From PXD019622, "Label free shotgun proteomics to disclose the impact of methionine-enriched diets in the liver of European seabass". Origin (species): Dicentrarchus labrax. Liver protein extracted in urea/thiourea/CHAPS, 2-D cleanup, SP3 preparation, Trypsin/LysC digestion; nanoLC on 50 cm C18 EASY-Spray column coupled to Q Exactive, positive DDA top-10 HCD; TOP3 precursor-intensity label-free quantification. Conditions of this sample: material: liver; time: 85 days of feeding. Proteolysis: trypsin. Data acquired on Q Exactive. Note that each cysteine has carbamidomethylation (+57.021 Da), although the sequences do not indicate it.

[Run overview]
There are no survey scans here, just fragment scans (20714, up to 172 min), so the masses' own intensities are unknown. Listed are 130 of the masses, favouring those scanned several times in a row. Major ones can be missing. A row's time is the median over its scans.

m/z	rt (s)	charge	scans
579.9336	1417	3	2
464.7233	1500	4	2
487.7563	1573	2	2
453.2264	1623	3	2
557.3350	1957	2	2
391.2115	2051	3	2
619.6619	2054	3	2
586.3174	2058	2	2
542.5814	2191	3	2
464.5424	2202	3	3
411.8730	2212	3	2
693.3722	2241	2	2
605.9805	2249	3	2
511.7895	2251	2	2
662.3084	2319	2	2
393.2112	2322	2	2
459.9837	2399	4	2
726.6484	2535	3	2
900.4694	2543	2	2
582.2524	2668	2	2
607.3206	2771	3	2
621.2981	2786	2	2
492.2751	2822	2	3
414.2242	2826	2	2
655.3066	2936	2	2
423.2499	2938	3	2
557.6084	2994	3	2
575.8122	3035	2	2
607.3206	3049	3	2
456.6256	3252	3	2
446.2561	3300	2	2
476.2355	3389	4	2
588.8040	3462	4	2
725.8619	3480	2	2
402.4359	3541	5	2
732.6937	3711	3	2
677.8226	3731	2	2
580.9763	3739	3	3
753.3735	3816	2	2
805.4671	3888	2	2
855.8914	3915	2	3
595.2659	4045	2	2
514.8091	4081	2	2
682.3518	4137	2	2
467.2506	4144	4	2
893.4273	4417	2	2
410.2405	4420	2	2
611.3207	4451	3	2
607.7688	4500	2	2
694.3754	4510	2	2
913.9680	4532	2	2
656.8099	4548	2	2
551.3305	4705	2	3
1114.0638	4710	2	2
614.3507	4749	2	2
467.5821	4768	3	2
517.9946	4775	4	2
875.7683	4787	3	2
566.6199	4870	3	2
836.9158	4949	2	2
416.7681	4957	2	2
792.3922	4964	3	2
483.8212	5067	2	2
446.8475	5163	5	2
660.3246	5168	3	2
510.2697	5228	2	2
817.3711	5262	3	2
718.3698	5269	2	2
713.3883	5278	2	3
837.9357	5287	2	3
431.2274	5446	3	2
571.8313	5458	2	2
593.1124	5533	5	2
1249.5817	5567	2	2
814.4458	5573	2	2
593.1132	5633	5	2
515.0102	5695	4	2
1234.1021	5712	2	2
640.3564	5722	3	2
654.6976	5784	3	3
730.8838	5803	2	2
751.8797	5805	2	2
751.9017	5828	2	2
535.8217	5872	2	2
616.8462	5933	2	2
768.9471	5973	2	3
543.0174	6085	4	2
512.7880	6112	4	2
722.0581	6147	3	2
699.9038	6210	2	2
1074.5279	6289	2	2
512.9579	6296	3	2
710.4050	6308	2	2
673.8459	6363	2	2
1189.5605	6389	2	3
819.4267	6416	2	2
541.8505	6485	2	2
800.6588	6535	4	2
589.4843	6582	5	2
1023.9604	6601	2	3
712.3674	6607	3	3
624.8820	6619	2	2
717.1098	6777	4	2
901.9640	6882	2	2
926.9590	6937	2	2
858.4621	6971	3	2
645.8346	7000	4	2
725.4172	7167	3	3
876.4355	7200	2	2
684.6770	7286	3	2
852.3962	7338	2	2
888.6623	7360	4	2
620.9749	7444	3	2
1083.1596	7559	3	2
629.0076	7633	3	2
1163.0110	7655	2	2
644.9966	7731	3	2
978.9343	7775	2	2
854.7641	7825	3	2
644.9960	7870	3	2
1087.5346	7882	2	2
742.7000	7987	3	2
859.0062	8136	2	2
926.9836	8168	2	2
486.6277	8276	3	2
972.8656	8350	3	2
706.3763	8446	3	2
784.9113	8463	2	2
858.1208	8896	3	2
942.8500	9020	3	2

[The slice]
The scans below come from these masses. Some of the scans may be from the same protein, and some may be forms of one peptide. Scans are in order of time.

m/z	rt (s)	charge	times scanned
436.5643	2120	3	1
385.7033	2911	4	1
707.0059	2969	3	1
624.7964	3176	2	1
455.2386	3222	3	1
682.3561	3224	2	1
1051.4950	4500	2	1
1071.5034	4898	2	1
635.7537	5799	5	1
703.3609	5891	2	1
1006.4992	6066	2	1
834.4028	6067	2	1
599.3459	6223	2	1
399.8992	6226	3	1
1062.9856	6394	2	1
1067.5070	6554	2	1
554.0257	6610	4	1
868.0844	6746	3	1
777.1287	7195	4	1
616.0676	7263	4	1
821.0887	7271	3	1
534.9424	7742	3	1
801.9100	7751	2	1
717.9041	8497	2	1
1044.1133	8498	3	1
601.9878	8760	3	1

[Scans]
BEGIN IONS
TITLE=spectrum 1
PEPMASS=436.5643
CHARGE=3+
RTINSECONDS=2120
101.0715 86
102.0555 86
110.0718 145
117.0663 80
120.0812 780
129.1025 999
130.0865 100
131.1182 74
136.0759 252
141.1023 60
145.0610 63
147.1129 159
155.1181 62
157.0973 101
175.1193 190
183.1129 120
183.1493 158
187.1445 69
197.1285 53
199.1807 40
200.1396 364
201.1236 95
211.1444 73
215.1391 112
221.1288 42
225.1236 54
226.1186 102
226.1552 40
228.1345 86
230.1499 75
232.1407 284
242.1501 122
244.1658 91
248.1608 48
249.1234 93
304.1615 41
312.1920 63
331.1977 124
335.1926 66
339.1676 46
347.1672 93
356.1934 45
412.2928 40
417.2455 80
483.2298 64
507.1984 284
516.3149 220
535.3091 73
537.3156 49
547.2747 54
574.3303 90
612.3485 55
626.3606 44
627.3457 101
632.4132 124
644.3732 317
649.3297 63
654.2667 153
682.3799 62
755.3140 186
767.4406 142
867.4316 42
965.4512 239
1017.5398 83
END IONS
Suggested sequence: ITKPITFCDGR
Confidence in the match: 99%
Alternative assignments: nothing close
Ion assignments: imm F at 120.0812; y1 at 175.1193; a2 at 187.1445; b2-H2O at 197.1285; b2 at 215.1391; y2 at 232.1407; internal PIT at 312.1920; y3 at 347.1672; y8 2+ at 483.2298; y4 at 507.1984; y9 2+ at 547.2747; y5 at 654.2667; y6 at 755.3140; y8 at 965.4512
Likely interfering peptide: SGVELNKPTHFTVSTK (4+), giving b2 at 145.0610; y1 at 147.1129; y2 at 248.1608; y3 at 335.1926; y5 at 535.3091; y6 at 682.3799; y9 at 1017.5398

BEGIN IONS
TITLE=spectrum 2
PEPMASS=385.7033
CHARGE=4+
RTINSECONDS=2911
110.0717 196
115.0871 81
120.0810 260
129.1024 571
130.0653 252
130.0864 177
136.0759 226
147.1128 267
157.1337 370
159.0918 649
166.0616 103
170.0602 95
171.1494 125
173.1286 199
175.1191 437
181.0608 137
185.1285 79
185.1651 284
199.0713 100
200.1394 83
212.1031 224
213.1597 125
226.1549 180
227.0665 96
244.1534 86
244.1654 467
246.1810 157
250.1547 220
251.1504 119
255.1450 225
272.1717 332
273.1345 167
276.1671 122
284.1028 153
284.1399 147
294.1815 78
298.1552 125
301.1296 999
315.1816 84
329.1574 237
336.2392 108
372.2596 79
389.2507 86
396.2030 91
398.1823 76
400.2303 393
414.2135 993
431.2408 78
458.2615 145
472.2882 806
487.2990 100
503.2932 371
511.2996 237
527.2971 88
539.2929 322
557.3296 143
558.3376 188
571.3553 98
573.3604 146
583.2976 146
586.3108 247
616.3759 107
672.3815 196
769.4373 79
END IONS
Suggested sequence: YHLIEDPNWKPK
Confidence in the match: 99%
Alternative assignments: nothing close
Ion assignments: imm H at 110.0717; y1-H2O at 129.1024; y1-NH3 at 130.0864; imm Y at 136.0759; y1 at 147.1128; imm W at 159.0918; y2-H2O at 226.1549; y2 at 244.1654; b4-H2O 2+ at 255.1450; a2 at 273.1345; b2 at 301.1296; y3 at 372.2596; b3-H2O at 396.2030; internal PNW at 398.1823; b3 at 414.2135; b4 at 527.2971; y4 at 558.3376; y5 at 672.3815; y6 at 769.4373

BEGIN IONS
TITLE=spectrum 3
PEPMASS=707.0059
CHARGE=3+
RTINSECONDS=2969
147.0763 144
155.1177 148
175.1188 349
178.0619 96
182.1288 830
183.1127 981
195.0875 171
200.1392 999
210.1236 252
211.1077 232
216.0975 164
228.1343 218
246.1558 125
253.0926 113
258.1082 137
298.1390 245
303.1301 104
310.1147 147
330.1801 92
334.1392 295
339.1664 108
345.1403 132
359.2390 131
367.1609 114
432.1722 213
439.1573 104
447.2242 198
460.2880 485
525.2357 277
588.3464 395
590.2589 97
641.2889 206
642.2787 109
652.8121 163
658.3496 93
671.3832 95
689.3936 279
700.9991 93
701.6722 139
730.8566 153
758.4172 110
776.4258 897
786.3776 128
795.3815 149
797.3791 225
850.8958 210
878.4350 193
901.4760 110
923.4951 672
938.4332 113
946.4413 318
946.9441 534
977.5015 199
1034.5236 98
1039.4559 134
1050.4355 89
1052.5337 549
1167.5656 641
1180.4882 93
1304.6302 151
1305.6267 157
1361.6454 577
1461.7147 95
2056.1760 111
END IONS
Suggested sequence: QVSSQEVGHDEFSTQTLAR
Confidence in the match: 99%
Alternative assignments: nothing close
Ion assignments: y1 at 175.1188; internal GH at 195.0875; a2 at 200.1392; b2-H2O at 210.1236; b2-NH3 at 211.1077; internal SQ at 216.0975; b2 at 228.1343; y2 at 246.1558; internal HD at 253.0926; internal QE at 258.1082; b3-NH3 at 298.1390; internal SSQ at 303.1301; internal GHD at 310.1147; internal SQE at 345.1403; y3 at 359.2390; internal SSQE at 432.1722; internal GHDE at 439.1573; y4 at 460.2880; b10-H2O 2+ at 525.2357; y5 at 588.3464; b6-H2O at 641.2889; b6-NH3 at 642.2787; y11 2+ at 652.8121; y6-H2O at 671.3832; y6 at 689.3936; precursor-H2O 3+ at 700.9991; y13 2+ at 730.8566; y7-H2O at 758.4172; y7 at 776.4258; y14-H2O 2+ at 786.3776; y14 2+ at 795.3815; b8-H2O at 797.3791; y15-NH3 2+ at 850.8958; y8 at 923.4951; y17 2+ at 946.4413; y17 2+ M+1 at 946.9441; y9-H2O at 1034.5236; y9 at 1052.5337; y10 at 1167.5656; y11 at 1304.6302; y11 M+1 at 1305.6267; y12 at 1361.6454

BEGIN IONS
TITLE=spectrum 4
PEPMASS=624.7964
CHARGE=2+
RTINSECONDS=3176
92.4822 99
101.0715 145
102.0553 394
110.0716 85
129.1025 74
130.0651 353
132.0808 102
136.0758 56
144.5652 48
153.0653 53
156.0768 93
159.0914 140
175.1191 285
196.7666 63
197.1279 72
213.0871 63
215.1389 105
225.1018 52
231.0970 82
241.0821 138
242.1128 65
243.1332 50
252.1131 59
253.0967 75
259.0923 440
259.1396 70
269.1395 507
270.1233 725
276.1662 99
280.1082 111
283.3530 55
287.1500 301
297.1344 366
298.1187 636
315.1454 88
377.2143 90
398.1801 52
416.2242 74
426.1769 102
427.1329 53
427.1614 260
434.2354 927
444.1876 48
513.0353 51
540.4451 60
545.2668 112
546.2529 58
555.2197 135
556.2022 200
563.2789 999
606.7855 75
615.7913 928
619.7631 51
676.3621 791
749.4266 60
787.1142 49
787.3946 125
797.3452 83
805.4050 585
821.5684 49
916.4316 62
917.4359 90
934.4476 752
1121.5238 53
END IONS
Suggested sequence: QWEELEGTTR
Confidence in the match: 99%
Alternative assignments: nothing close
Ion assignments: a1 at 101.0715; imm E at 102.0553; imm W at 159.0914; y1 at 175.1191; internal EL-CO at 215.1389; internal EE-CO at 231.0970; internal EE-H2O at 241.0821; internal EL at 243.1332; internal EE at 259.0923; y2-NH3 at 259.1396; y2 at 276.1662; a2 at 287.1500; b2-H2O at 297.1344; b2-NH3 at 298.1187; b2 at 315.1454; y3 at 377.2143; y4-H2O at 416.2242; b3-H2O at 426.1769; b3-NH3 at 427.1614; y4 at 434.2354; b3 at 444.1876; y5-H2O at 545.2668; y5-NH3 at 546.2529; b4-H2O at 555.2197; b4-NH3 at 556.2022; y5 at 563.2789; precursor-H2O 2+ at 615.7913; y6 at 676.3621; y7-H2O at 787.3946; b6-H2O at 797.3452; y7 at 805.4050; y8-H2O at 916.4316; y8 at 934.4476

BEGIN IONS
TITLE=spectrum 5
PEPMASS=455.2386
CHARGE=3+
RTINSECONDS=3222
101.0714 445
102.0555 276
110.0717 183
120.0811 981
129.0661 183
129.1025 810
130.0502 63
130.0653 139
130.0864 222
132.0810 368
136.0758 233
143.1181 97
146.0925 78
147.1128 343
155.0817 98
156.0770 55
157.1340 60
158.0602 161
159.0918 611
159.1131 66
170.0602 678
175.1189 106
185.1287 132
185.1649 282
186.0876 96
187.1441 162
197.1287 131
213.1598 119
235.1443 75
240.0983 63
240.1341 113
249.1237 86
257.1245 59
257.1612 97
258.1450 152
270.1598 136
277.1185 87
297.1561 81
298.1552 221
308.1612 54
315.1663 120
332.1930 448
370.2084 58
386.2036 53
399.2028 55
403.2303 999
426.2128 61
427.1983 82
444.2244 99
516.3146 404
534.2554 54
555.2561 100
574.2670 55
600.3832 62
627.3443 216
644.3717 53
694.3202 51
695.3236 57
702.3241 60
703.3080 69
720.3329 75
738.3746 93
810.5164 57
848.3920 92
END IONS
Suggested sequence: WKEFEQLAGQK
Confidence in the match: 99%
Alternative assignments: nothing close
Ion assignments: imm Q at 101.0714; imm E at 102.0555; imm F at 120.0811; internal AG at 129.0661; y1-H2O at 129.1025; y1-NH3 at 130.0864; y1 at 147.1128; internal LA-CO at 157.1340; imm W at 159.0918; internal LA at 185.1287; internal GQ at 186.0876; internal EF-CO at 249.1237; internal AGQ at 257.1245; y2-H2O at 257.1612; y2-NH3 at 258.1450; internal EF at 277.1185; b2-NH3 at 298.1552; y3-NH3 at 315.1663; y3 at 332.1930; internal QLAG at 370.2084; y4-NH3 at 386.2036; y4 at 403.2303; b3-H2O at 426.2128; b3-NH3 at 427.1983; b3 at 444.2244; y5 at 516.3146; internal KEFE at 534.2554; b4-NH3 at 574.2670; y6-NH3 at 627.3443; y6 at 644.3717; b5-H2O at 702.3241; b5-NH3 at 703.3080; b5 at 720.3329; b6 at 848.3920

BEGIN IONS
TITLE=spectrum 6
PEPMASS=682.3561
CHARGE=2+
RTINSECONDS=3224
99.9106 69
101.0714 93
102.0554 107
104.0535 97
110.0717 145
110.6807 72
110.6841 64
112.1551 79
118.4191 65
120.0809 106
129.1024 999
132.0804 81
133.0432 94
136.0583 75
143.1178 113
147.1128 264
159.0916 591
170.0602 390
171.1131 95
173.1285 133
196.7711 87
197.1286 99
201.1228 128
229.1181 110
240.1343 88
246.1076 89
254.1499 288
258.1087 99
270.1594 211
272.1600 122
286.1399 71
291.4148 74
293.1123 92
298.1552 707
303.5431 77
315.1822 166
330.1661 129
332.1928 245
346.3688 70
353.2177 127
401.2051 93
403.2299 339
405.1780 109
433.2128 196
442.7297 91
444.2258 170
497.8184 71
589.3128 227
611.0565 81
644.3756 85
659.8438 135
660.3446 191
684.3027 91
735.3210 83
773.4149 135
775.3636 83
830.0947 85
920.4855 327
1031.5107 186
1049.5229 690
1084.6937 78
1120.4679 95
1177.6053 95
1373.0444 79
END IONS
Same neutral mass as scan 5, at another charge and at about the same time. Shared peaks include scan 5's b3, y1, y3, y4 and y6.
Suggested sequence: WKEFEQLAGQK
Confidence in the match: 99%
Alternative assignments: nothing close
Ion assignments: imm Q at 101.0714; imm E at 102.0554; imm F at 120.0809; y1-H2O at 129.1024; y1 at 147.1128; imm W at 159.0916; internal EQ at 258.1087; b2-NH3 at 298.1552; b2 at 315.1822; y3 at 332.1928; y4 at 403.2299; internal FEQ at 405.1780; b3 at 444.2258; y10 2+ at 589.3128; y6 at 644.3756; y7 at 773.4149; y8 at 920.4855; y9-H2O at 1031.5107; y9 at 1049.5229; y10 at 1177.6053

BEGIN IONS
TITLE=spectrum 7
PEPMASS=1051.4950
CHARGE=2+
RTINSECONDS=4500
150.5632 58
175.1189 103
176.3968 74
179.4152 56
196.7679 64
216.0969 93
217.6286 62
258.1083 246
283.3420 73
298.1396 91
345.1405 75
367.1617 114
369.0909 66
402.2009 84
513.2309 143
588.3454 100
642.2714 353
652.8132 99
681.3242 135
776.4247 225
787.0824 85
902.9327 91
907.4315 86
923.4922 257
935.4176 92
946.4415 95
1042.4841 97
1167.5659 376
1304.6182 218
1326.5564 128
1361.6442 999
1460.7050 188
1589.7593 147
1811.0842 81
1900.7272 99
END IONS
Compared with scan 3, this peptide measures about 17.02 Da lighter. Recurring here: scan 3's y5, y7, y8, y10, y11, y11 2+, y12 and y17 2+.
Suggested sequence: [-17.0265]-QVSSQEVGHDEFSTQTLAR
Confidence in the match: 99%
Alternative assignments: nothing close
Ion assignments: y1 at 175.1189; internal SQ at 216.0969; internal QE at 258.1083; b3 at 298.1396; internal SQE at 345.1405; b4-H2O at 367.1617; internal VSSQ at 402.2009; b5 at 513.2309; y5 at 588.3454; b6 at 642.2714; y11 2+ at 652.8132; y12 2+ at 681.3242; y7 at 776.4247; y16 2+ at 902.9327; a9 at 907.4315; y8 at 923.4922; b9 at 935.4176; y17 2+ at 946.4415; precursor-H2O 2+ at 1042.4841; y10 at 1167.5659; y11 at 1304.6182; b12 at 1326.5564; y12 at 1361.6442; y13 at 1460.7050; y14 at 1589.7593

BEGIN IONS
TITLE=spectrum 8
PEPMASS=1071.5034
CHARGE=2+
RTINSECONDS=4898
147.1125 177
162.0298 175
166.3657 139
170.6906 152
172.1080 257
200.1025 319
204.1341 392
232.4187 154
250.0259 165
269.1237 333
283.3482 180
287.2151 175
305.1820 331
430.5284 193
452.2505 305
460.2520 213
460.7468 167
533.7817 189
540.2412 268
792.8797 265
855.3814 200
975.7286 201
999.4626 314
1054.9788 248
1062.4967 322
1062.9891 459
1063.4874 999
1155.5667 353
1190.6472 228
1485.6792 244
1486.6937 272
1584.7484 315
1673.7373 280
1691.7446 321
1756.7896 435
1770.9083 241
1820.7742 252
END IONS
Suggested sequence: QASVGDVNTDRPGMFDFTGK
Confidence in the match: 99%
Alternative assignments: nothing close
Ion assignments: y1 at 147.1125; a2 at 172.1080; b2 at 200.1025; y2 at 204.1341; b3-H2O at 269.1237; y3 at 305.1820; y4 at 452.2505; b6-H2O at 540.2412; y14 2+ at 792.8797; b9-NH3 at 855.3814; y9 at 999.4626; precursor-H2O 2+ at 1062.4967; precursor-NH3 2+ at 1062.9891; precursor-NH3 2+ M+1 at 1063.4874; y10 at 1155.5667; y13 at 1485.6792; y13 M+1 at 1486.6937; y14 at 1584.7484; b16-NH3 at 1673.7373; y16 at 1756.7896; b17-NH3 at 1820.7742

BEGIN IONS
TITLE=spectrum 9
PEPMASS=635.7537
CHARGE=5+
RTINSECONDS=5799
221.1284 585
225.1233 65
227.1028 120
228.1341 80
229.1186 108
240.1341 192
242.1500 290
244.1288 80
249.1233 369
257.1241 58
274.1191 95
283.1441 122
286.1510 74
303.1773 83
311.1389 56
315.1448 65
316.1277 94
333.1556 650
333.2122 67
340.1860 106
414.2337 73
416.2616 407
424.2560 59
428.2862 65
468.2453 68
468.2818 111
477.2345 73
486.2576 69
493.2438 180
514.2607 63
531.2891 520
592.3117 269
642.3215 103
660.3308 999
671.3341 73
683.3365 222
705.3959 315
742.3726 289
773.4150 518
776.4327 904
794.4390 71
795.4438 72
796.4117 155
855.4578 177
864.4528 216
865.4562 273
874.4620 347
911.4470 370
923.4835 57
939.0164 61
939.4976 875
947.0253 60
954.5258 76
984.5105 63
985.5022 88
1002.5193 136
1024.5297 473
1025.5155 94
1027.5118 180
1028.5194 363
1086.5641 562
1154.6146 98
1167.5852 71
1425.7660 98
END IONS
Suggested sequence: IDKEGQALVAEKPELKPVVQQTLEDLQR
Confidence in the match: 99%
Alternative assignments: nothing close
Ion assignments: b2 at 229.1186; internal GQA at 257.1241; y2-NH3 at 286.1510; y2 at 303.1773; b3-NH3 at 340.1860; y3 at 416.2616; internal PVVQ at 424.2560; b4-H2O at 468.2453; internal KPEL at 468.2818; b4 at 486.2576; y4-NH3 at 514.2607; y4 at 531.2891; y5-H2O at 642.3215; y5 at 660.3308; b6 at 671.3341; b7 at 742.3726; y6 at 773.4150; precursor 4+ at 794.4390; b8 at 855.4578; y7 at 874.4620; y16 2+ at 947.0253; b9 at 954.5258; y8-H2O at 984.5105; y8-NH3 at 985.5022; y8 at 1002.5193; b11 at 1154.6146; y12 at 1425.7660
Likely interfering peptide: NAFYAIVCSVK (2+), giving b3 at 333.1556; y3 at 333.2122; y4 at 493.2438; y5 at 592.3117; y6 at 705.3959; y7 at 776.4327; y8 at 939.4976; y9 at 1086.5641

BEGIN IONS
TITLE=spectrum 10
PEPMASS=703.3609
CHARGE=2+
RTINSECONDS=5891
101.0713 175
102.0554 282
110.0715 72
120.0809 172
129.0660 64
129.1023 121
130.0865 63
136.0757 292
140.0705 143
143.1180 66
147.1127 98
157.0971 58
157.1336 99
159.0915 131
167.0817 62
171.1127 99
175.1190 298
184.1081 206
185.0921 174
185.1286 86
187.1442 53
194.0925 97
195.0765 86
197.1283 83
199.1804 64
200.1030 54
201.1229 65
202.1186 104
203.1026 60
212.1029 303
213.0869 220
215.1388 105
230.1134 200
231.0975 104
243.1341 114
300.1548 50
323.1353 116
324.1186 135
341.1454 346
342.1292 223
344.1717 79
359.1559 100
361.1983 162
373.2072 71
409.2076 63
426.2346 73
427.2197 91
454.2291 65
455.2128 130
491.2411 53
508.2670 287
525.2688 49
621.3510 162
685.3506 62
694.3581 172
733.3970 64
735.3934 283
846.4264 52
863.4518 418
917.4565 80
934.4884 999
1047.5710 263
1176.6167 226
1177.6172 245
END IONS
Suggested sequence: QTEIAQNIFWR
Confidence in the match: 90%
Alternative assignments: nothing close
Ion assignments: a1 at 101.0713; imm E at 102.0554; imm F at 120.0809; internal IA-CO at 157.1336; imm W at 159.0915; y1 at 175.1190; internal IA at 185.1286; internal AQ at 200.1030; a2 at 202.1186; internal TE-CO at 203.1026; b2-H2O at 212.1029; b2-NH3 at 213.0869; internal EI-CO at 215.1388; b2 at 230.1134; internal TE at 231.0975; internal EI at 243.1341; b3-H2O at 341.1454; b3-NH3 at 342.1292; y2-NH3 at 344.1717; b3 at 359.1559; y2 at 361.1983; b4-H2O at 454.2291; b4-NH3 at 455.2128; y3-NH3 at 491.2411; y3 at 508.2670; b5-H2O at 525.2688; y4 at 621.3510; precursor-H2O 2+ at 694.3581; y5 at 735.3934; y6-NH3 at 846.4264; y6 at 863.4518; y7-NH3 at 917.4565; y7 at 934.4884; y8 at 1047.5710; y9 at 1176.6167; y9 M+1 at 1177.6172

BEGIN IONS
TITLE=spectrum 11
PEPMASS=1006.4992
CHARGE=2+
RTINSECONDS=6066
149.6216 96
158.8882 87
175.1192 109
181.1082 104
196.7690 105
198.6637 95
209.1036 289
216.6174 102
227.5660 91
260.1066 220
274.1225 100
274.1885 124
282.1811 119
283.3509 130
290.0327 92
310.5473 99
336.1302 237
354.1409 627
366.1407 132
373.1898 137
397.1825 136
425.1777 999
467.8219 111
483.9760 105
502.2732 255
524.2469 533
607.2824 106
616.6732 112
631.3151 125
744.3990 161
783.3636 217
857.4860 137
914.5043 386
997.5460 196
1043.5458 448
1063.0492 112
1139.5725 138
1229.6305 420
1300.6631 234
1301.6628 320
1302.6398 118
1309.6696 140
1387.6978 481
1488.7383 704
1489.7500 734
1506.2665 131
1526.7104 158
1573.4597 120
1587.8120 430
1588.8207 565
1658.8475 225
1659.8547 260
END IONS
Suggested sequence: SEHAVTSAWEGLLEAGQAR
Confidence in the match: 99%
Alternative assignments: nothing close
Ion assignments: y1 at 175.1192; internal HA-CO at 181.1082; internal HA at 209.1036; b3-H2O at 336.1302; b3 at 354.1409; a4 at 397.1825; b4 at 425.1777; y5 at 502.2732; b5 at 524.2469; b6-H2O at 607.2824; y6 at 631.3151; y7 at 744.3990; b8 at 783.3636; y8 at 857.4860; y9 at 914.5043; y10 at 1043.5458; y11 at 1229.6305; y12 at 1300.6631; y12 M+1 at 1301.6628; y13 at 1387.6978; y14 at 1488.7383; y14 M+1 at 1489.7500; y15 at 1587.8120; y15 M+1 at 1588.8207; y16 at 1658.8475; y16 M+1 at 1659.8547

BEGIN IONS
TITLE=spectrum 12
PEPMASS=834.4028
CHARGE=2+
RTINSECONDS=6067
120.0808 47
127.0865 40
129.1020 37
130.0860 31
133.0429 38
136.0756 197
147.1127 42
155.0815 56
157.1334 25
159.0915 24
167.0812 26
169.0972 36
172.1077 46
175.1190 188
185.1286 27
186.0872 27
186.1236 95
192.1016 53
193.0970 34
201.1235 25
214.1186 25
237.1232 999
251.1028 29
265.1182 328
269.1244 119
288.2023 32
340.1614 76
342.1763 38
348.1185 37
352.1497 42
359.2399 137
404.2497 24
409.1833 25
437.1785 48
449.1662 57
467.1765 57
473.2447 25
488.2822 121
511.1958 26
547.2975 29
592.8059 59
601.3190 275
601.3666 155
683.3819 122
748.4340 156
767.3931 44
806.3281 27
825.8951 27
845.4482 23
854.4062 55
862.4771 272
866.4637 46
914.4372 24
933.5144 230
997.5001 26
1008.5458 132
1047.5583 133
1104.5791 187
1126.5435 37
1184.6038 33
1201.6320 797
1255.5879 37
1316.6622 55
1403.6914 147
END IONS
Suggested sequence: TYSDPGNANFLEAIR
Confidence in the match: 99%
Alternative assignments: nothing close
Ion assignments: imm F at 120.0808; internal PG-CO at 127.0865; imm Y at 136.0756; internal PG at 155.0815; internal AI-CO at 157.1334; y1 at 175.1190; internal AI at 185.1286; internal NA at 186.0872; a2 at 237.1232; internal YS at 251.1028; b2 at 265.1182; internal PGN at 269.1244; y2 at 288.2023; internal PGNA at 340.1614; b3 at 352.1497; y3 at 359.2399; b4-H2O at 449.1662; b4 at 467.1765; y4 at 488.2822; y11-NH3 2+ at 592.8059; y11 2+ at 601.3190; y5 at 601.3666; y6 at 748.4340; b8 at 806.3281; precursor-NH3 2+ at 825.8951; y7-NH3 at 845.4482; y7 at 862.4771; y8 at 933.5144; y9 at 1047.5583; y10 at 1104.5791; y11-NH3 at 1184.6038; y11 at 1201.6320; y12 at 1316.6622; y13 at 1403.6914

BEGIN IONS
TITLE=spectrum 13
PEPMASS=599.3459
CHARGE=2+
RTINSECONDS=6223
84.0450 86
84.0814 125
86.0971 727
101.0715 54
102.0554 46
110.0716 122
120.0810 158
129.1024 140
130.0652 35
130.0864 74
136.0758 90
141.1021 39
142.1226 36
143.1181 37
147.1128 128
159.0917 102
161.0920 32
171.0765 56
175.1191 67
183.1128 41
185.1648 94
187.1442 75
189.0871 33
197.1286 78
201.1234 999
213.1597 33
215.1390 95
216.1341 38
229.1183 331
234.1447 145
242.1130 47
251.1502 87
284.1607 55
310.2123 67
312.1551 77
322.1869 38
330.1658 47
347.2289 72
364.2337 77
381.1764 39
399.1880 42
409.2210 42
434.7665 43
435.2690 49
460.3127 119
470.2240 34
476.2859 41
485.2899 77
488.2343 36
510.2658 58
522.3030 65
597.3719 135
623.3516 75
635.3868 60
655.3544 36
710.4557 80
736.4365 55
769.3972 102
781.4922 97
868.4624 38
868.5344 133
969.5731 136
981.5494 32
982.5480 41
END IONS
Suggested sequence: DLTSALHLLSK
Confidence in the match: 99%
Alternative assignments: nothing close
Ion assignments: imm K-NH3 at 84.0814; imm L/I at 86.0971; imm H at 110.0716; y1-H2O at 129.1024; y1-NH3 at 130.0864; y1 at 147.1128; internal TS-CO at 161.0920; internal TS-H2O at 171.0765; internal LT-CO at 187.1442; internal TS at 189.0871; internal LT-H2O at 197.1286; a2 at 201.1234; internal LT at 215.1390; y2-H2O at 216.1341; b2 at 229.1183; y2 at 234.1447; internal LH at 251.1502; b3-H2O at 312.1551; internal ALH at 322.1869; b3 at 330.1658; y3 at 347.2289; internal LHL at 364.2337; b4-H2O at 399.1880; internal SALH at 409.2210; y8 2+ at 434.7665; internal ALHL at 435.2690; y4 at 460.3127; b5-H2O at 470.2240; y9-H2O 2+ at 476.2859; y9 2+ at 485.2899; b5 at 488.2343; y5 at 597.3719; y6 at 710.4557; y7 at 781.4922; y9 at 969.5731

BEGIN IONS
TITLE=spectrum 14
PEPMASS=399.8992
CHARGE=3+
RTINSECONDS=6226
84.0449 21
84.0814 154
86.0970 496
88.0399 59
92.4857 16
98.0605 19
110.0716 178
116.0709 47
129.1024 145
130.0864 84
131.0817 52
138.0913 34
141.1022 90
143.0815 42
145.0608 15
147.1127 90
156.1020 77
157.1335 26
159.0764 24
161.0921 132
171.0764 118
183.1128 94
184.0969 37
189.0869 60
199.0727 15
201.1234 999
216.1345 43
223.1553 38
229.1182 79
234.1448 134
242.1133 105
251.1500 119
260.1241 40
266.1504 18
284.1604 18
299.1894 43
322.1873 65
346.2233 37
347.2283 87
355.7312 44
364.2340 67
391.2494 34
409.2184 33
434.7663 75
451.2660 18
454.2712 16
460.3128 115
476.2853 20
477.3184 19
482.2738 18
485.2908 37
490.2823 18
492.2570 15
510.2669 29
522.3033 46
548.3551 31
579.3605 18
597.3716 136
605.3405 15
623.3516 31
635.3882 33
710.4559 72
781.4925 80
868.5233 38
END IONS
Same neutral mass as scan 13, in a different charge state and at about the same time. Recurring here: that scan's y2, y3, y4, y5, y6, y7, y8 2+ and y9 2+.
Suggested sequence: DLTSALHLLSK
Confidence in the match: 99%
Alternative assignments: nothing close
Ion assignments: imm K-NH3 at 84.0814; imm L/I at 86.0970; a1 at 88.0399; imm H at 110.0716; y1-H2O at 129.1024; y1-NH3 at 130.0864; internal SA-CO at 131.0817; y1 at 147.1127; internal SA at 159.0764; internal TS-CO at 161.0921; internal TS-H2O at 171.0764; internal TS at 189.0869; a2 at 201.1234; y2-H2O at 216.1345; internal LH-CO at 223.1553; b2 at 229.1182; y2 at 234.1448; internal TSA-H2O at 242.1133; internal LH at 251.1500; internal TSA at 260.1241; y5 2+ at 299.1894; internal ALH at 322.1873; y3 at 347.2283; y6 2+ at 355.7312; internal LHL at 364.2340; y7 2+ at 391.2494; internal SALH at 409.2184; y8 2+ at 434.7663; internal HLLS at 451.2660; y4 at 460.3128; y9-H2O 2+ at 476.2853; internal LHLL at 477.3184; y9 2+ at 485.2908; y5-H2O at 579.3605; y5 at 597.3716; y6 at 710.4559; y7 at 781.4925; y8 at 868.5233

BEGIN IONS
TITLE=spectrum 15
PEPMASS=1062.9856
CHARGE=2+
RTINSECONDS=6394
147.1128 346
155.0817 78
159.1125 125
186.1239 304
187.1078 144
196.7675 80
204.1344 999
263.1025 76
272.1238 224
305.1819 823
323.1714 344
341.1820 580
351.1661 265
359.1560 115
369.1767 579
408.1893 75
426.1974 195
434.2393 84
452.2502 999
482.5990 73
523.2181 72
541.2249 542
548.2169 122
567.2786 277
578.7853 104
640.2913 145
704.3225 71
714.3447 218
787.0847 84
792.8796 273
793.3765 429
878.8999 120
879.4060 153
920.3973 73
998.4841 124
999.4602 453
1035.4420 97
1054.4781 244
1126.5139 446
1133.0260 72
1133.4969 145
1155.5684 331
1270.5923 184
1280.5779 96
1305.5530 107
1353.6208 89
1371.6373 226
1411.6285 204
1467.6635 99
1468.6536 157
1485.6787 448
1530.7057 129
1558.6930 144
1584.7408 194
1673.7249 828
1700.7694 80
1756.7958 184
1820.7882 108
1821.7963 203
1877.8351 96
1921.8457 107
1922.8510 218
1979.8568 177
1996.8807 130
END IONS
Against scan 8, the neutral mass is about 17.04 Da lighter. Shared peaks include that scan's y3, y4, y9, y10, y13, y14, y14 2+ and y16.
Suggested sequence: [-17.0265]-QASVGDVNTDRPGMFDFTGK
Confidence in the match: 99%
Alternative assignments: nothing close
Ion assignments: y1 at 147.1128; a2 at 155.0817; y2-H2O at 186.1239; y2-NH3 at 187.1078; y2 at 204.1344; internal FD at 263.1025; internal VGD at 272.1238; y3 at 305.1819; a4 at 341.1820; b4-H2O at 351.1661; internal SVGD at 359.1560; b4 at 369.1767; b5-H2O at 408.1893; b5 at 426.1974; y4-H2O at 434.2393; y4 at 452.2502; b6-H2O at 523.2181; b6 at 541.2249; internal PGMFD at 548.2169; y5 at 567.2786; b7 at 640.2913; y6 at 714.3447; y14 2+ at 792.8796; y14 2+ M+1 at 793.3765; y16 2+ at 878.8999; y16 2+ M+1 at 879.4060; y9 at 999.4602; precursor-NH3 2+ at 1054.4781; b11 at 1126.5139; y10 at 1155.5684; y11 at 1270.5923; b13 at 1280.5779; y12-H2O at 1353.6208; y12 at 1371.6373; b14 at 1411.6285; y13-H2O at 1467.6635; y13-NH3 at 1468.6536; y13 at 1485.6787; a15 at 1530.7057; b15 at 1558.6930; y14 at 1584.7408; b16 at 1673.7249; y16 at 1756.7958; b17 at 1820.7882; b17 M+1 at 1821.7963; b18 at 1921.8457; b18 M+1 at 1922.8510

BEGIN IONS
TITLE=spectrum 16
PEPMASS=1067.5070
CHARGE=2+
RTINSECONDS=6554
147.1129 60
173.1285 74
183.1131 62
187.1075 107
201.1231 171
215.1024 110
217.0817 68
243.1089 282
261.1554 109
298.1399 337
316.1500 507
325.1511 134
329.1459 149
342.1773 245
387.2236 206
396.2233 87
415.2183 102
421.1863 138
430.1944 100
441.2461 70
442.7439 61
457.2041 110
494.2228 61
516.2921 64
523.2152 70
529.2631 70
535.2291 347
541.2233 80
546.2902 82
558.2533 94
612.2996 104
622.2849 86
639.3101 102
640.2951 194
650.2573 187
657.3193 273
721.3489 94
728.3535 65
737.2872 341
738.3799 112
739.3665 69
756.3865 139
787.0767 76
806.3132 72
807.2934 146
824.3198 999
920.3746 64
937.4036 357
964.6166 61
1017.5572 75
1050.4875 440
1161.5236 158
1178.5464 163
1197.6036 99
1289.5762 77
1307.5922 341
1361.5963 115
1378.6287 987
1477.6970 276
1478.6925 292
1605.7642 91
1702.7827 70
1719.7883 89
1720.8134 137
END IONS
Suggested sequence: VTDVNQVAEQLLSSDNCNK
Confidence in the match: 99%
Alternative assignments: nothing close
Ion assignments: y1 at 147.1129; a2 at 173.1285; b2-H2O at 183.1131; internal DV-CO at 187.1075; b2 at 201.1231; internal DV at 215.1024; internal TD at 217.0817; internal NQ at 243.1089; y2 at 261.1554; b3-H2O at 298.1399; b3 at 316.1500; internal DVN at 329.1459; internal VNQ at 342.1773; a4 at 387.2236; b4 at 415.2183; y3 at 421.1863; internal TDVN at 430.1944; internal VNQV at 441.2461; internal DVNQ at 457.2041; b5 at 529.2631; y4 at 535.2291; b6-H2O at 639.3101; b6-NH3 at 640.2951; y5 at 650.2573; b6 at 657.3193; y6 at 737.2872; b7-H2O at 738.3799; b7-NH3 at 739.3665; b7 at 756.3865; y7-H2O at 806.3132; y7-NH3 at 807.2934; y7 at 824.3198; y8-NH3 at 920.3746; y8 at 937.4036; y9 at 1050.4875; y10-NH3 at 1161.5236; y10 at 1178.5464; b11 at 1197.6036; y11-H2O at 1289.5762; y11 at 1307.5922; y12-NH3 at 1361.5963; y12 at 1378.6287; y13 at 1477.6970; y13 M+1 at 1478.6925; y14 at 1605.7642; y15-NH3 at 1702.7827; y15 at 1719.7883

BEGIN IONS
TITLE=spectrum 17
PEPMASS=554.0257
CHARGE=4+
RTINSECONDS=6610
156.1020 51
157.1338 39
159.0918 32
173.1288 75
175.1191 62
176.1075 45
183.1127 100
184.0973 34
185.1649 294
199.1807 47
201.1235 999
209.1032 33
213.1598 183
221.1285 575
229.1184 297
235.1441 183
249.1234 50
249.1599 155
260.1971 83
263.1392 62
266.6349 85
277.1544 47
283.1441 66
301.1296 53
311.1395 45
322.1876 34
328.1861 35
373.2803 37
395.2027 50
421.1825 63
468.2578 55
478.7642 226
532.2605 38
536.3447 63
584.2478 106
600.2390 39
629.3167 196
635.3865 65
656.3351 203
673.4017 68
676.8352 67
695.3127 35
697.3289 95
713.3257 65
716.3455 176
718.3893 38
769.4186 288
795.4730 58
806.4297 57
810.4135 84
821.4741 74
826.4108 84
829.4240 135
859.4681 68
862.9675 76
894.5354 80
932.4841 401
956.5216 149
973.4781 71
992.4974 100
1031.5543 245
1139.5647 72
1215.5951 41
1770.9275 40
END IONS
Suggested sequence: TFPYHSDLIFYLSPHGYR
Confidence in the match: 99%
Alternative assignments: nothing close
Ion assignments: y1 at 175.1191; a2 at 221.1285; b2 at 249.1234; y4 2+ at 266.6349; y3 at 395.2027; y4 at 532.2605; internal PYHSD at 600.2390; y5 at 629.3167; internal PYHSDL at 713.3257; y6 at 716.3455; y7 at 829.4240; y8 at 992.4974; y9 at 1139.5647

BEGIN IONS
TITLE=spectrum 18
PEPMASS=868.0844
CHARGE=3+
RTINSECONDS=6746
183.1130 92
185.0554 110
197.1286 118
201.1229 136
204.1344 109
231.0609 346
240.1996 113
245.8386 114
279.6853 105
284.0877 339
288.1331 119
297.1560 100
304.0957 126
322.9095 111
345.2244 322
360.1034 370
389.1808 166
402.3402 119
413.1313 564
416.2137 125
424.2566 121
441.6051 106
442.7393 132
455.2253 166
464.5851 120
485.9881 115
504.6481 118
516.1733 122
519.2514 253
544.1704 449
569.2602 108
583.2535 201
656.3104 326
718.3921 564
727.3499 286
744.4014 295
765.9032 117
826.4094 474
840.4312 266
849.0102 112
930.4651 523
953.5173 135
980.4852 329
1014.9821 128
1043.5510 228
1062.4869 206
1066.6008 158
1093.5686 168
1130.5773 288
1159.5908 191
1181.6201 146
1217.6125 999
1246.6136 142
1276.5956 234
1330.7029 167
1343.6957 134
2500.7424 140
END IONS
Suggested sequence: GTGGTVTDFDGDGQLDLLLAHGESAR
Confidence in the match: 90%
Alternative assignments: nothing close
Ion assignments: b6-H2O at 455.2253; y5 at 519.2514; y6 at 656.3104; y7 at 727.3499; y8 at 840.4312; y9 at 953.5173; y19 2+ at 1014.9821; b22-NH3 2+ at 1062.4869; y10 at 1066.6008; y11 at 1181.6201

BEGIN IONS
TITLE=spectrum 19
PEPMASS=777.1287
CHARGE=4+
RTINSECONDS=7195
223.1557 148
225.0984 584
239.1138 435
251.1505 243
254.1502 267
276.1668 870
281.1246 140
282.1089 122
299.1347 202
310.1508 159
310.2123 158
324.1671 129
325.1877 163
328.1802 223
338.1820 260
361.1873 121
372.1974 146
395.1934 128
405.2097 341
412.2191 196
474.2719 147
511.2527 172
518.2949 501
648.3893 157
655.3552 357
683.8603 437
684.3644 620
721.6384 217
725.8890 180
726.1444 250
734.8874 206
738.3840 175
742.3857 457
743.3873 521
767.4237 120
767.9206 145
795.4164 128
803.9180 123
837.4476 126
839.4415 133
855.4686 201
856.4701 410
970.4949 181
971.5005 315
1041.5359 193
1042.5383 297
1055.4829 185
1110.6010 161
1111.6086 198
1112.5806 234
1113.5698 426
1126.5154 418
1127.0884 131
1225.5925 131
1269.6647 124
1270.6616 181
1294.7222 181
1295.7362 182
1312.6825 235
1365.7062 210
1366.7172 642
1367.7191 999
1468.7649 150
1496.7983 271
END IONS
Suggested sequence: SASN[+0.9840]GIPYHGEVPISLGEAVCEVANDYKK
Confidence in the match: 45%
Alternative assignments: SASNGIPYHGEVPISLGEAVCEVANDYKK with an M+1 precursor (10%); something else (45%)
Deamidation and a 13C precursor both add about 1 Da.
Ion assignments (best match): y6 at 738.3840; y7 at 837.4476; y9 at 1126.5154; y10 at 1225.5925

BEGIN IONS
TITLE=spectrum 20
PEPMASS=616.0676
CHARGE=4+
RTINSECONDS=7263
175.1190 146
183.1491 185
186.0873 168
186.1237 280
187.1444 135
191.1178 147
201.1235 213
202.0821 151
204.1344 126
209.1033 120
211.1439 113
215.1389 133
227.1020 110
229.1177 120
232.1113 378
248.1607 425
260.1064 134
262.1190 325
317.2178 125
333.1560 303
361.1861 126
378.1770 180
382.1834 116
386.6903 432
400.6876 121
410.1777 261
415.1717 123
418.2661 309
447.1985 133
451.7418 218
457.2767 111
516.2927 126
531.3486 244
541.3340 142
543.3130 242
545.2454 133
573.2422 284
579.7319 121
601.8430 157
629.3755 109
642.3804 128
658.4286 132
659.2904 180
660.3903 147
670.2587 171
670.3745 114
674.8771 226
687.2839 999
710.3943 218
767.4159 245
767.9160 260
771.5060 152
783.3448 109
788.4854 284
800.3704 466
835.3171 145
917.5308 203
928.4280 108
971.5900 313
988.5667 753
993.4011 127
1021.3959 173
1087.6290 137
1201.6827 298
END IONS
Suggested sequence: SNAHYNLQNAFNVAEKELGLTK
Confidence in the match: 99%
Alternative assignments: nothing close
Ion assignments: internal NA at 186.0873; internal LT-CO at 187.1444; y4-NH3 2+ at 201.1235; b2 at 202.0821; internal AH at 209.1033; internal LT at 215.1389; y2 at 248.1607; internal FN at 262.1190; internal NAF at 333.1560; internal FNV at 361.1861; a4 at 382.1834; b7 2+ at 400.6876; b4 at 410.1777; internal HYN at 415.1717; y4 at 418.2661; internal NAFN at 447.1985; y5 at 531.3486; a5 at 545.2454; b5 at 573.2422; y6-H2O at 642.3804; a6 at 659.2904; y6 at 660.3903; b6-NH3 at 670.2587; y12 2+ at 674.8771; b6 at 687.2839; y13 2+ at 710.3943; y14 2+ at 767.4159; y14 2+ M+1 at 767.9160; b7-NH3 at 783.3448; y7 at 788.4854; b7 at 800.3704; y8 at 917.5308; b8 at 928.4280; y9 at 988.5667; y10 at 1087.6290; y11 at 1201.6827

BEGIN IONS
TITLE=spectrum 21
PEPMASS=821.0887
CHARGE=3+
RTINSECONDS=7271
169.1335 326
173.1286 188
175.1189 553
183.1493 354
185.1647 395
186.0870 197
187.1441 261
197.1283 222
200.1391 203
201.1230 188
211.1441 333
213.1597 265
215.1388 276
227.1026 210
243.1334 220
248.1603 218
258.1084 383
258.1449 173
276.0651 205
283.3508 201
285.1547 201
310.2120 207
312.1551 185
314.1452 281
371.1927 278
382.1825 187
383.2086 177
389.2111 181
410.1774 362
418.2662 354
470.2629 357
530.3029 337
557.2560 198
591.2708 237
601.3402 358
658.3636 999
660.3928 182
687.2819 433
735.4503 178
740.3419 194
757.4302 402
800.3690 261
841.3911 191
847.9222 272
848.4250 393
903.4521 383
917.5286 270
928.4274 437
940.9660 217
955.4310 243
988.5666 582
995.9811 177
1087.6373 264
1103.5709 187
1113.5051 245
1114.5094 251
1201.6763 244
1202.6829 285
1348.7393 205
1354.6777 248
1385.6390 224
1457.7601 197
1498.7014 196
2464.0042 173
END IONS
Same neutral mass as scan 20, at another charge and at about the same time. Shared peaks include scan 20's b8, y2, y4, y6, y8, y9, y10 and y11.
Suggested sequence: SNAHYNLQNAFNVAEKELGLTK
Confidence in the match: 99%
Alternative assignments: nothing close
Ion assignments: y4-NH3 2+ at 201.1230; y2 at 248.1603; internal NVA at 285.1547; internal QNA at 314.1452; a4 at 382.1825; b4 at 410.1774; y4 at 418.2662; b10 2+ at 557.2560; y11 2+ at 601.3402; y6 at 660.3928; b6 at 687.2819; b7 at 800.3690; y8 at 917.5286; b8 at 928.4274; y9 at 988.5666; y10 at 1087.6373; b10 at 1113.5051; b10 M+1 at 1114.5094; y11 at 1201.6763; y11 M+1 at 1202.6829; y12 at 1348.7393

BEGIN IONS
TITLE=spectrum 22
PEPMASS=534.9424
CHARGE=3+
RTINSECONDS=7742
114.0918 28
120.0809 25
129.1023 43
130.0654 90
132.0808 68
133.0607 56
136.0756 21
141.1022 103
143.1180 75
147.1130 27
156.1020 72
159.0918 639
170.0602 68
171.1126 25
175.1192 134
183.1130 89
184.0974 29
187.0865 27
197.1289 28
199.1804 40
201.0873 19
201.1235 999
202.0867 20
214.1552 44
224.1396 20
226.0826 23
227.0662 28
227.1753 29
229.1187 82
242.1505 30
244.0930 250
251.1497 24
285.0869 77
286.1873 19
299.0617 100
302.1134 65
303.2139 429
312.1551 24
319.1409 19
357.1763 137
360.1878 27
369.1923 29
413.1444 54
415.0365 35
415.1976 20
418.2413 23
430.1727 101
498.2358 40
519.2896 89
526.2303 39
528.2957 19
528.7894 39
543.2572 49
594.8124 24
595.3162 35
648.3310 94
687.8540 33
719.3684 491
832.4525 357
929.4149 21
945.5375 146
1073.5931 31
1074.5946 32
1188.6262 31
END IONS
Suggested sequence: DLWDQLIAETDKR
Confidence in the match: 99%
Alternative assignments: nothing close
Ion assignments: imm W at 159.0918; y1 at 175.1192; internal LI-CO at 199.1804; internal AE at 201.0873; a2 at 201.1235; internal QL-CO at 214.1552; internal LI at 227.1753; b2 at 229.1187; internal QL at 242.1505; internal DQ at 244.0930; y2-NH3 at 286.1873; internal WD at 302.1134; y2 at 303.2139; internal DQL at 357.1763; y6 2+ at 360.1878; b3 at 415.1976; y3 at 418.2413; internal WDQ at 430.1727; y4 at 519.2896; y9-H2O 2+ at 528.2957; y9-NH3 2+ at 528.7894; internal LWDQ at 543.2572; y10 2+ at 594.8124; y10 2+ M+1 at 595.3162; y5 at 648.3310; y11 2+ at 687.8540; y6 at 719.3684; y7 at 832.4525; y8 at 945.5375; y9 at 1073.5931; y9 M+1 at 1074.5946; y10 at 1188.6262

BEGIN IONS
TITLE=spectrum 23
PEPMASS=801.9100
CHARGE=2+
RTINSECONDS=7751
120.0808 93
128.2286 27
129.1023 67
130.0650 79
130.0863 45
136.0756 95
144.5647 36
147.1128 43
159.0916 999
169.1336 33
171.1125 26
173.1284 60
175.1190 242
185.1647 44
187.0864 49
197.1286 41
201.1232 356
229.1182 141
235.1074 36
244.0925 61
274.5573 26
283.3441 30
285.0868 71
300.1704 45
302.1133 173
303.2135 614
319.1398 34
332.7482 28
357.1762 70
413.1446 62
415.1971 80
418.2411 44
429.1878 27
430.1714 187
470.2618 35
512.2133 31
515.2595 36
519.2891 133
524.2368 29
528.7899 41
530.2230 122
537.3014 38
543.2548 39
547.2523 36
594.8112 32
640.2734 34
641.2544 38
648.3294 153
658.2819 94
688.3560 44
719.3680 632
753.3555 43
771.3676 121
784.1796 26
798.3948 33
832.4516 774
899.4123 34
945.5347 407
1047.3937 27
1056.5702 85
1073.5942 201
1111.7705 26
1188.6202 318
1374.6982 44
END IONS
The same neutral mass as scan 22, in a different charge state and at about the same time. Recurring here: that scan's y4, y5, y6, y7, y8, y9, y10 and y10 2+.
Suggested sequence: DLWDQLIAETDKR
Confidence in the match: 99%
Alternative assignments: nothing close
Ion assignments: imm W at 159.0916; y1 at 175.1190; a2 at 201.1232; b2 at 229.1182; internal DQ at 244.0925; internal LW at 300.1704; internal WD at 302.1133; y2 at 303.2135; internal DQL at 357.1762; b3 at 415.1971; y3 at 418.2411; internal WDQ at 430.1714; internal DQLI at 470.2618; b4-H2O at 512.2133; y4 at 519.2891; y9-NH3 2+ at 528.7899; b4 at 530.2230; y9 2+ at 537.3014; internal LWDQ at 543.2548; y10 2+ at 594.8112; b5-H2O at 640.2734; b5-NH3 at 641.2544; y5 at 648.3294; b5 at 658.2819; y6 at 719.3680; b6-H2O at 753.3555; b6 at 771.3676; y7 at 832.4516; y8 at 945.5347; y9-NH3 at 1056.5702; y9 at 1073.5942; y10 at 1188.6202; y11 at 1374.6982

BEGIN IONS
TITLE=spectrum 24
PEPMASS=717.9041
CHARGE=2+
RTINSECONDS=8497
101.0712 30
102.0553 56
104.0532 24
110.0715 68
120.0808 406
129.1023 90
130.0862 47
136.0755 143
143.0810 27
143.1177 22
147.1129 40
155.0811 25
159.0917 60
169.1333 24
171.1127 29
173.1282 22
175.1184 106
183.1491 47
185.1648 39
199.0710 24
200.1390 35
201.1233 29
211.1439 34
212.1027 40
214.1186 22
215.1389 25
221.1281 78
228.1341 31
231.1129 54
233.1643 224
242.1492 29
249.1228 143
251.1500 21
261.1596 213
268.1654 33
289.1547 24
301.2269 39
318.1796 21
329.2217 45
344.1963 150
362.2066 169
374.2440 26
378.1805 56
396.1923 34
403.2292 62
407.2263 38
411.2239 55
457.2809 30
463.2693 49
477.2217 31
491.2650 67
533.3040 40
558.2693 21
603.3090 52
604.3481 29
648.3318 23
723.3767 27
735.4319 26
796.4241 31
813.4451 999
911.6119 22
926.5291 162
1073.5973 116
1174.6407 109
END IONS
Suggested sequence: LFTFLPLAEVER
Confidence in the match: 99%
Alternative assignments: nothing close
Ion assignments: imm E at 102.0553; imm F at 120.0808; y1 at 175.1184; internal LP-CO at 183.1491; internal LP at 211.1439; internal FT-CO at 221.1281; internal FT-H2O at 231.1129; a2 at 233.1643; internal FT at 249.1228; b2 at 261.1596; b3-H2O at 344.1963; b3 at 362.2066; internal FTF-H2O at 378.1805; internal FTF at 396.1923; y3 at 403.2292; y7 2+ at 407.2263; internal PLAE at 411.2239; b4-H2O at 491.2650; y5 at 603.3090; b5-H2O at 604.3481; y7-NH3 at 796.4241; y7 at 813.4451; y8 at 926.5291; y9 at 1073.5973; y10 at 1174.6407

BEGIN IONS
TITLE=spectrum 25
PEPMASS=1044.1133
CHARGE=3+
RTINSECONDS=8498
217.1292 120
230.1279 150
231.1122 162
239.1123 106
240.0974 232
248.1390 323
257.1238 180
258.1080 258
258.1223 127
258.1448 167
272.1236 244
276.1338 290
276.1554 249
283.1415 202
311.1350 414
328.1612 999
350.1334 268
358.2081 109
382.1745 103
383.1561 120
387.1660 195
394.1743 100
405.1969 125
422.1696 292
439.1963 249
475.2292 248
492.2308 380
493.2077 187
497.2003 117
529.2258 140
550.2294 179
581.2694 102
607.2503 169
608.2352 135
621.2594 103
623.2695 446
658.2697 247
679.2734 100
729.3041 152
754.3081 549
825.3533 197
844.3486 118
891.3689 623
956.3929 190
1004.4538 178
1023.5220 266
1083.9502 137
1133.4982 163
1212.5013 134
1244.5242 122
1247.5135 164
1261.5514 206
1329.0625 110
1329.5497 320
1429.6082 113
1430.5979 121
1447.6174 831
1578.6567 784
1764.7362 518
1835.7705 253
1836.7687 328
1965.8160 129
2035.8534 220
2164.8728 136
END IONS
Suggested sequence: AQQFYADAAEAEAWMGEQELHMMSEEK
Confidence in the match: 99%
Alternative assignments: nothing close
Ion assignments: internal AW-CO at 230.1279; internal EQ-H2O at 240.0974; internal QF-CO at 248.1390; internal QQ at 257.1238; internal EQ at 258.1080; internal AW at 258.1223; y2-H2O at 258.1448; internal AAE at 272.1236; internal QF at 276.1338; y2 at 276.1554; b3-NH3 at 311.1350; b3 at 328.1612; internal YAD at 350.1334; internal FYA at 382.1745; internal EAW at 387.1660; y3 at 405.1969; internal QFY at 439.1963; b4 at 475.2292; y4 at 492.2308; internal FYAD at 497.2003; b5-NH3 at 621.2594; y5 at 623.2695; y6 at 754.3081; y7 at 891.3689; y8 at 1004.4538; y9 at 1133.4982; y10-NH3 at 1244.5242; y10 at 1261.5514; y12-H2O at 1429.6082; y12-NH3 at 1430.5979; y12 at 1447.6174; y13 at 1578.6567; y14 at 1764.7362; y15 at 1835.7705; y15 M+1 at 1836.7687; y17 at 2035.8534

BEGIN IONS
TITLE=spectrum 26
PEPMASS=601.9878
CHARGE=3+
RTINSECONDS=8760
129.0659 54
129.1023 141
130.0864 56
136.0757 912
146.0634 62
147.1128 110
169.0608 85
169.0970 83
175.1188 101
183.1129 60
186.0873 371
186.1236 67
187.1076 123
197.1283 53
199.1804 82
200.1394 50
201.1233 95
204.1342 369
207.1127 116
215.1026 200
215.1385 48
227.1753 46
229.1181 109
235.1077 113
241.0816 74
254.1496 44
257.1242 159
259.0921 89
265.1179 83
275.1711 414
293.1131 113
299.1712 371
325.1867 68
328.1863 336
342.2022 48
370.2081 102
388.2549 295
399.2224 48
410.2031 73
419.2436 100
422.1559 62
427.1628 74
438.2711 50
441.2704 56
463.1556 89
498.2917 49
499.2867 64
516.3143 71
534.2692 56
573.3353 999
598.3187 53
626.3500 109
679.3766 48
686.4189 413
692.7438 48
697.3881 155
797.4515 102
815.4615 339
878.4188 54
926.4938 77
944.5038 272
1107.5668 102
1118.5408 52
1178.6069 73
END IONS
Suggested sequence: VDLLGQAYEELGQLAGK
Confidence in the match: 99%
Alternative assignments: nothing close
Ion assignments: internal AG at 129.0659; y1-H2O at 129.1023; y1-NH3 at 130.0864; imm Y at 136.0757; y1 at 147.1128; internal GQ at 186.0873; y2-H2O at 186.1236; a2 at 187.1076; internal LL-CO at 199.1804; internal DL-CO at 201.1233; y2 at 204.1342; internal AY-CO at 207.1127; b2 at 215.1026; internal LL at 227.1753; internal DL at 229.1181; internal AY at 235.1077; internal EE-H2O at 241.0816; internal GQA at 257.1242; internal EE at 259.0921; internal YE-CO at 265.1179; y3 at 275.1711; internal YE at 293.1131; internal LGQ at 299.1712; b3 at 328.1863; internal DLL at 342.2022; internal LGQA at 370.2081; y4 at 388.2549; internal DLLG at 399.2224; internal YEE at 422.1559; b4 at 441.2704; b5 at 498.2917; y5-NH3 at 499.2867; y5 at 516.3143; y6 at 573.3353; b6 at 626.3500; b7-H2O at 679.3766; y7 at 686.4189; b7 at 697.3881; y8-H2O at 797.4515; y8 at 815.4615; y9-H2O at 926.4938; y9 at 944.5038; y10 at 1107.5668; b10 at 1118.5408; y11 at 1178.6069

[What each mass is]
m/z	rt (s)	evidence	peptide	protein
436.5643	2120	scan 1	ITKPITFCDGR	aromatase (A0A8C4FB56)
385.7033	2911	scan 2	YHLIEDPNWKPK	aromatase (A0A8C4FB56)
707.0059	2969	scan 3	QVSSQEVGHDEFSTQTLAR	sptbn2
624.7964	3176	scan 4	QWEELEGTTR	sptbn2
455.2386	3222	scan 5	WKEFEQLAGQK	sptbn2
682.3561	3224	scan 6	WKEFEQLAGQK	sptbn2
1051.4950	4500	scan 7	[-17.0265]-QVSSQEVGHDEFSTQTLAR	sptbn2
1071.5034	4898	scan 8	QASVGDVNTDRPGMFDFTGK	Acyl-CoA-binding protein (A0A8P4KDN7)
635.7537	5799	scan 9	IDKEGQALVAEKPELKPVVQQTLEDLQR	sptbn2
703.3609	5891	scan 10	QTEIAQNIFWR	mars1
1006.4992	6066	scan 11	SEHAVTSAWEGLLEAGQAR	sptbn2
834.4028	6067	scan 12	TYSDPGNANFLEAIR	NSFL1C
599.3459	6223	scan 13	DLTSALHLLSK	sptbn2
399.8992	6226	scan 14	DLTSALHLLSK	sptbn2
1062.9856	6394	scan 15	[-17.0265]-QASVGDVNTDRPGMFDFTGK	Acyl-CoA-binding protein (A0A8P4KDN7)
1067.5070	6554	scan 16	VTDVNQVAEQLLSSDNCNK	sptbn2
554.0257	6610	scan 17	TFPYHSDLIFYLSPHGYR	aromatase (A0A8C4FB56)
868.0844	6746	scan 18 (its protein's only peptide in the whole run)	GTGGTVTDFDGDGQLDLLLAHGESAR	crtac1b (rests on one peptide)
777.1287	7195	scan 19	SASN[+0.9840]GIPYHGEVPISLGEAVCEVANDYKK (only a guess)	sptbn2, if the peptide is right
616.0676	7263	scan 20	SNAHYNLQNAFNVAEKELGLTK	sptbn2
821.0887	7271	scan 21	SNAHYNLQNAFNVAEKELGLTK	sptbn2
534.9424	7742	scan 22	DLWDQLIAETDKR	sptbn2
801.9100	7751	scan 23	DLWDQLIAETDKR	sptbn2
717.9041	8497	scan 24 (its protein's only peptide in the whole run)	LFTFLPLAEVER	yars2 (rests on one peptide)
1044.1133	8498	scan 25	AQQFYADAAEAEAWMGEQELHMMSEEK	sptbn2
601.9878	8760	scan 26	VDLLGQAYEELGQLAGK	sptbn2

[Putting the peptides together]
- Scans 1, 2 and 17: 3 peptides of aromatase (A0A8C4FB56). These scans cover residues 213-230, 372-382 and 457-468 of its 492 residues.
- Scans 3, 4, 5, 6, 7, 9, 11, 13, 14, 16, 20, 21, 22, 23, 25 and 26: 11 peptides of Spectrin beta chain (sptbn2, A0A8C4DBY1). These scans cover residues 266-287, 651-667, 707-717, 804-822, 943-961, 975-985, 1371-1408, 1609-1621, 1631-1657 and 1922-1940 of its 2388 residues. Scan 19 may belong here too.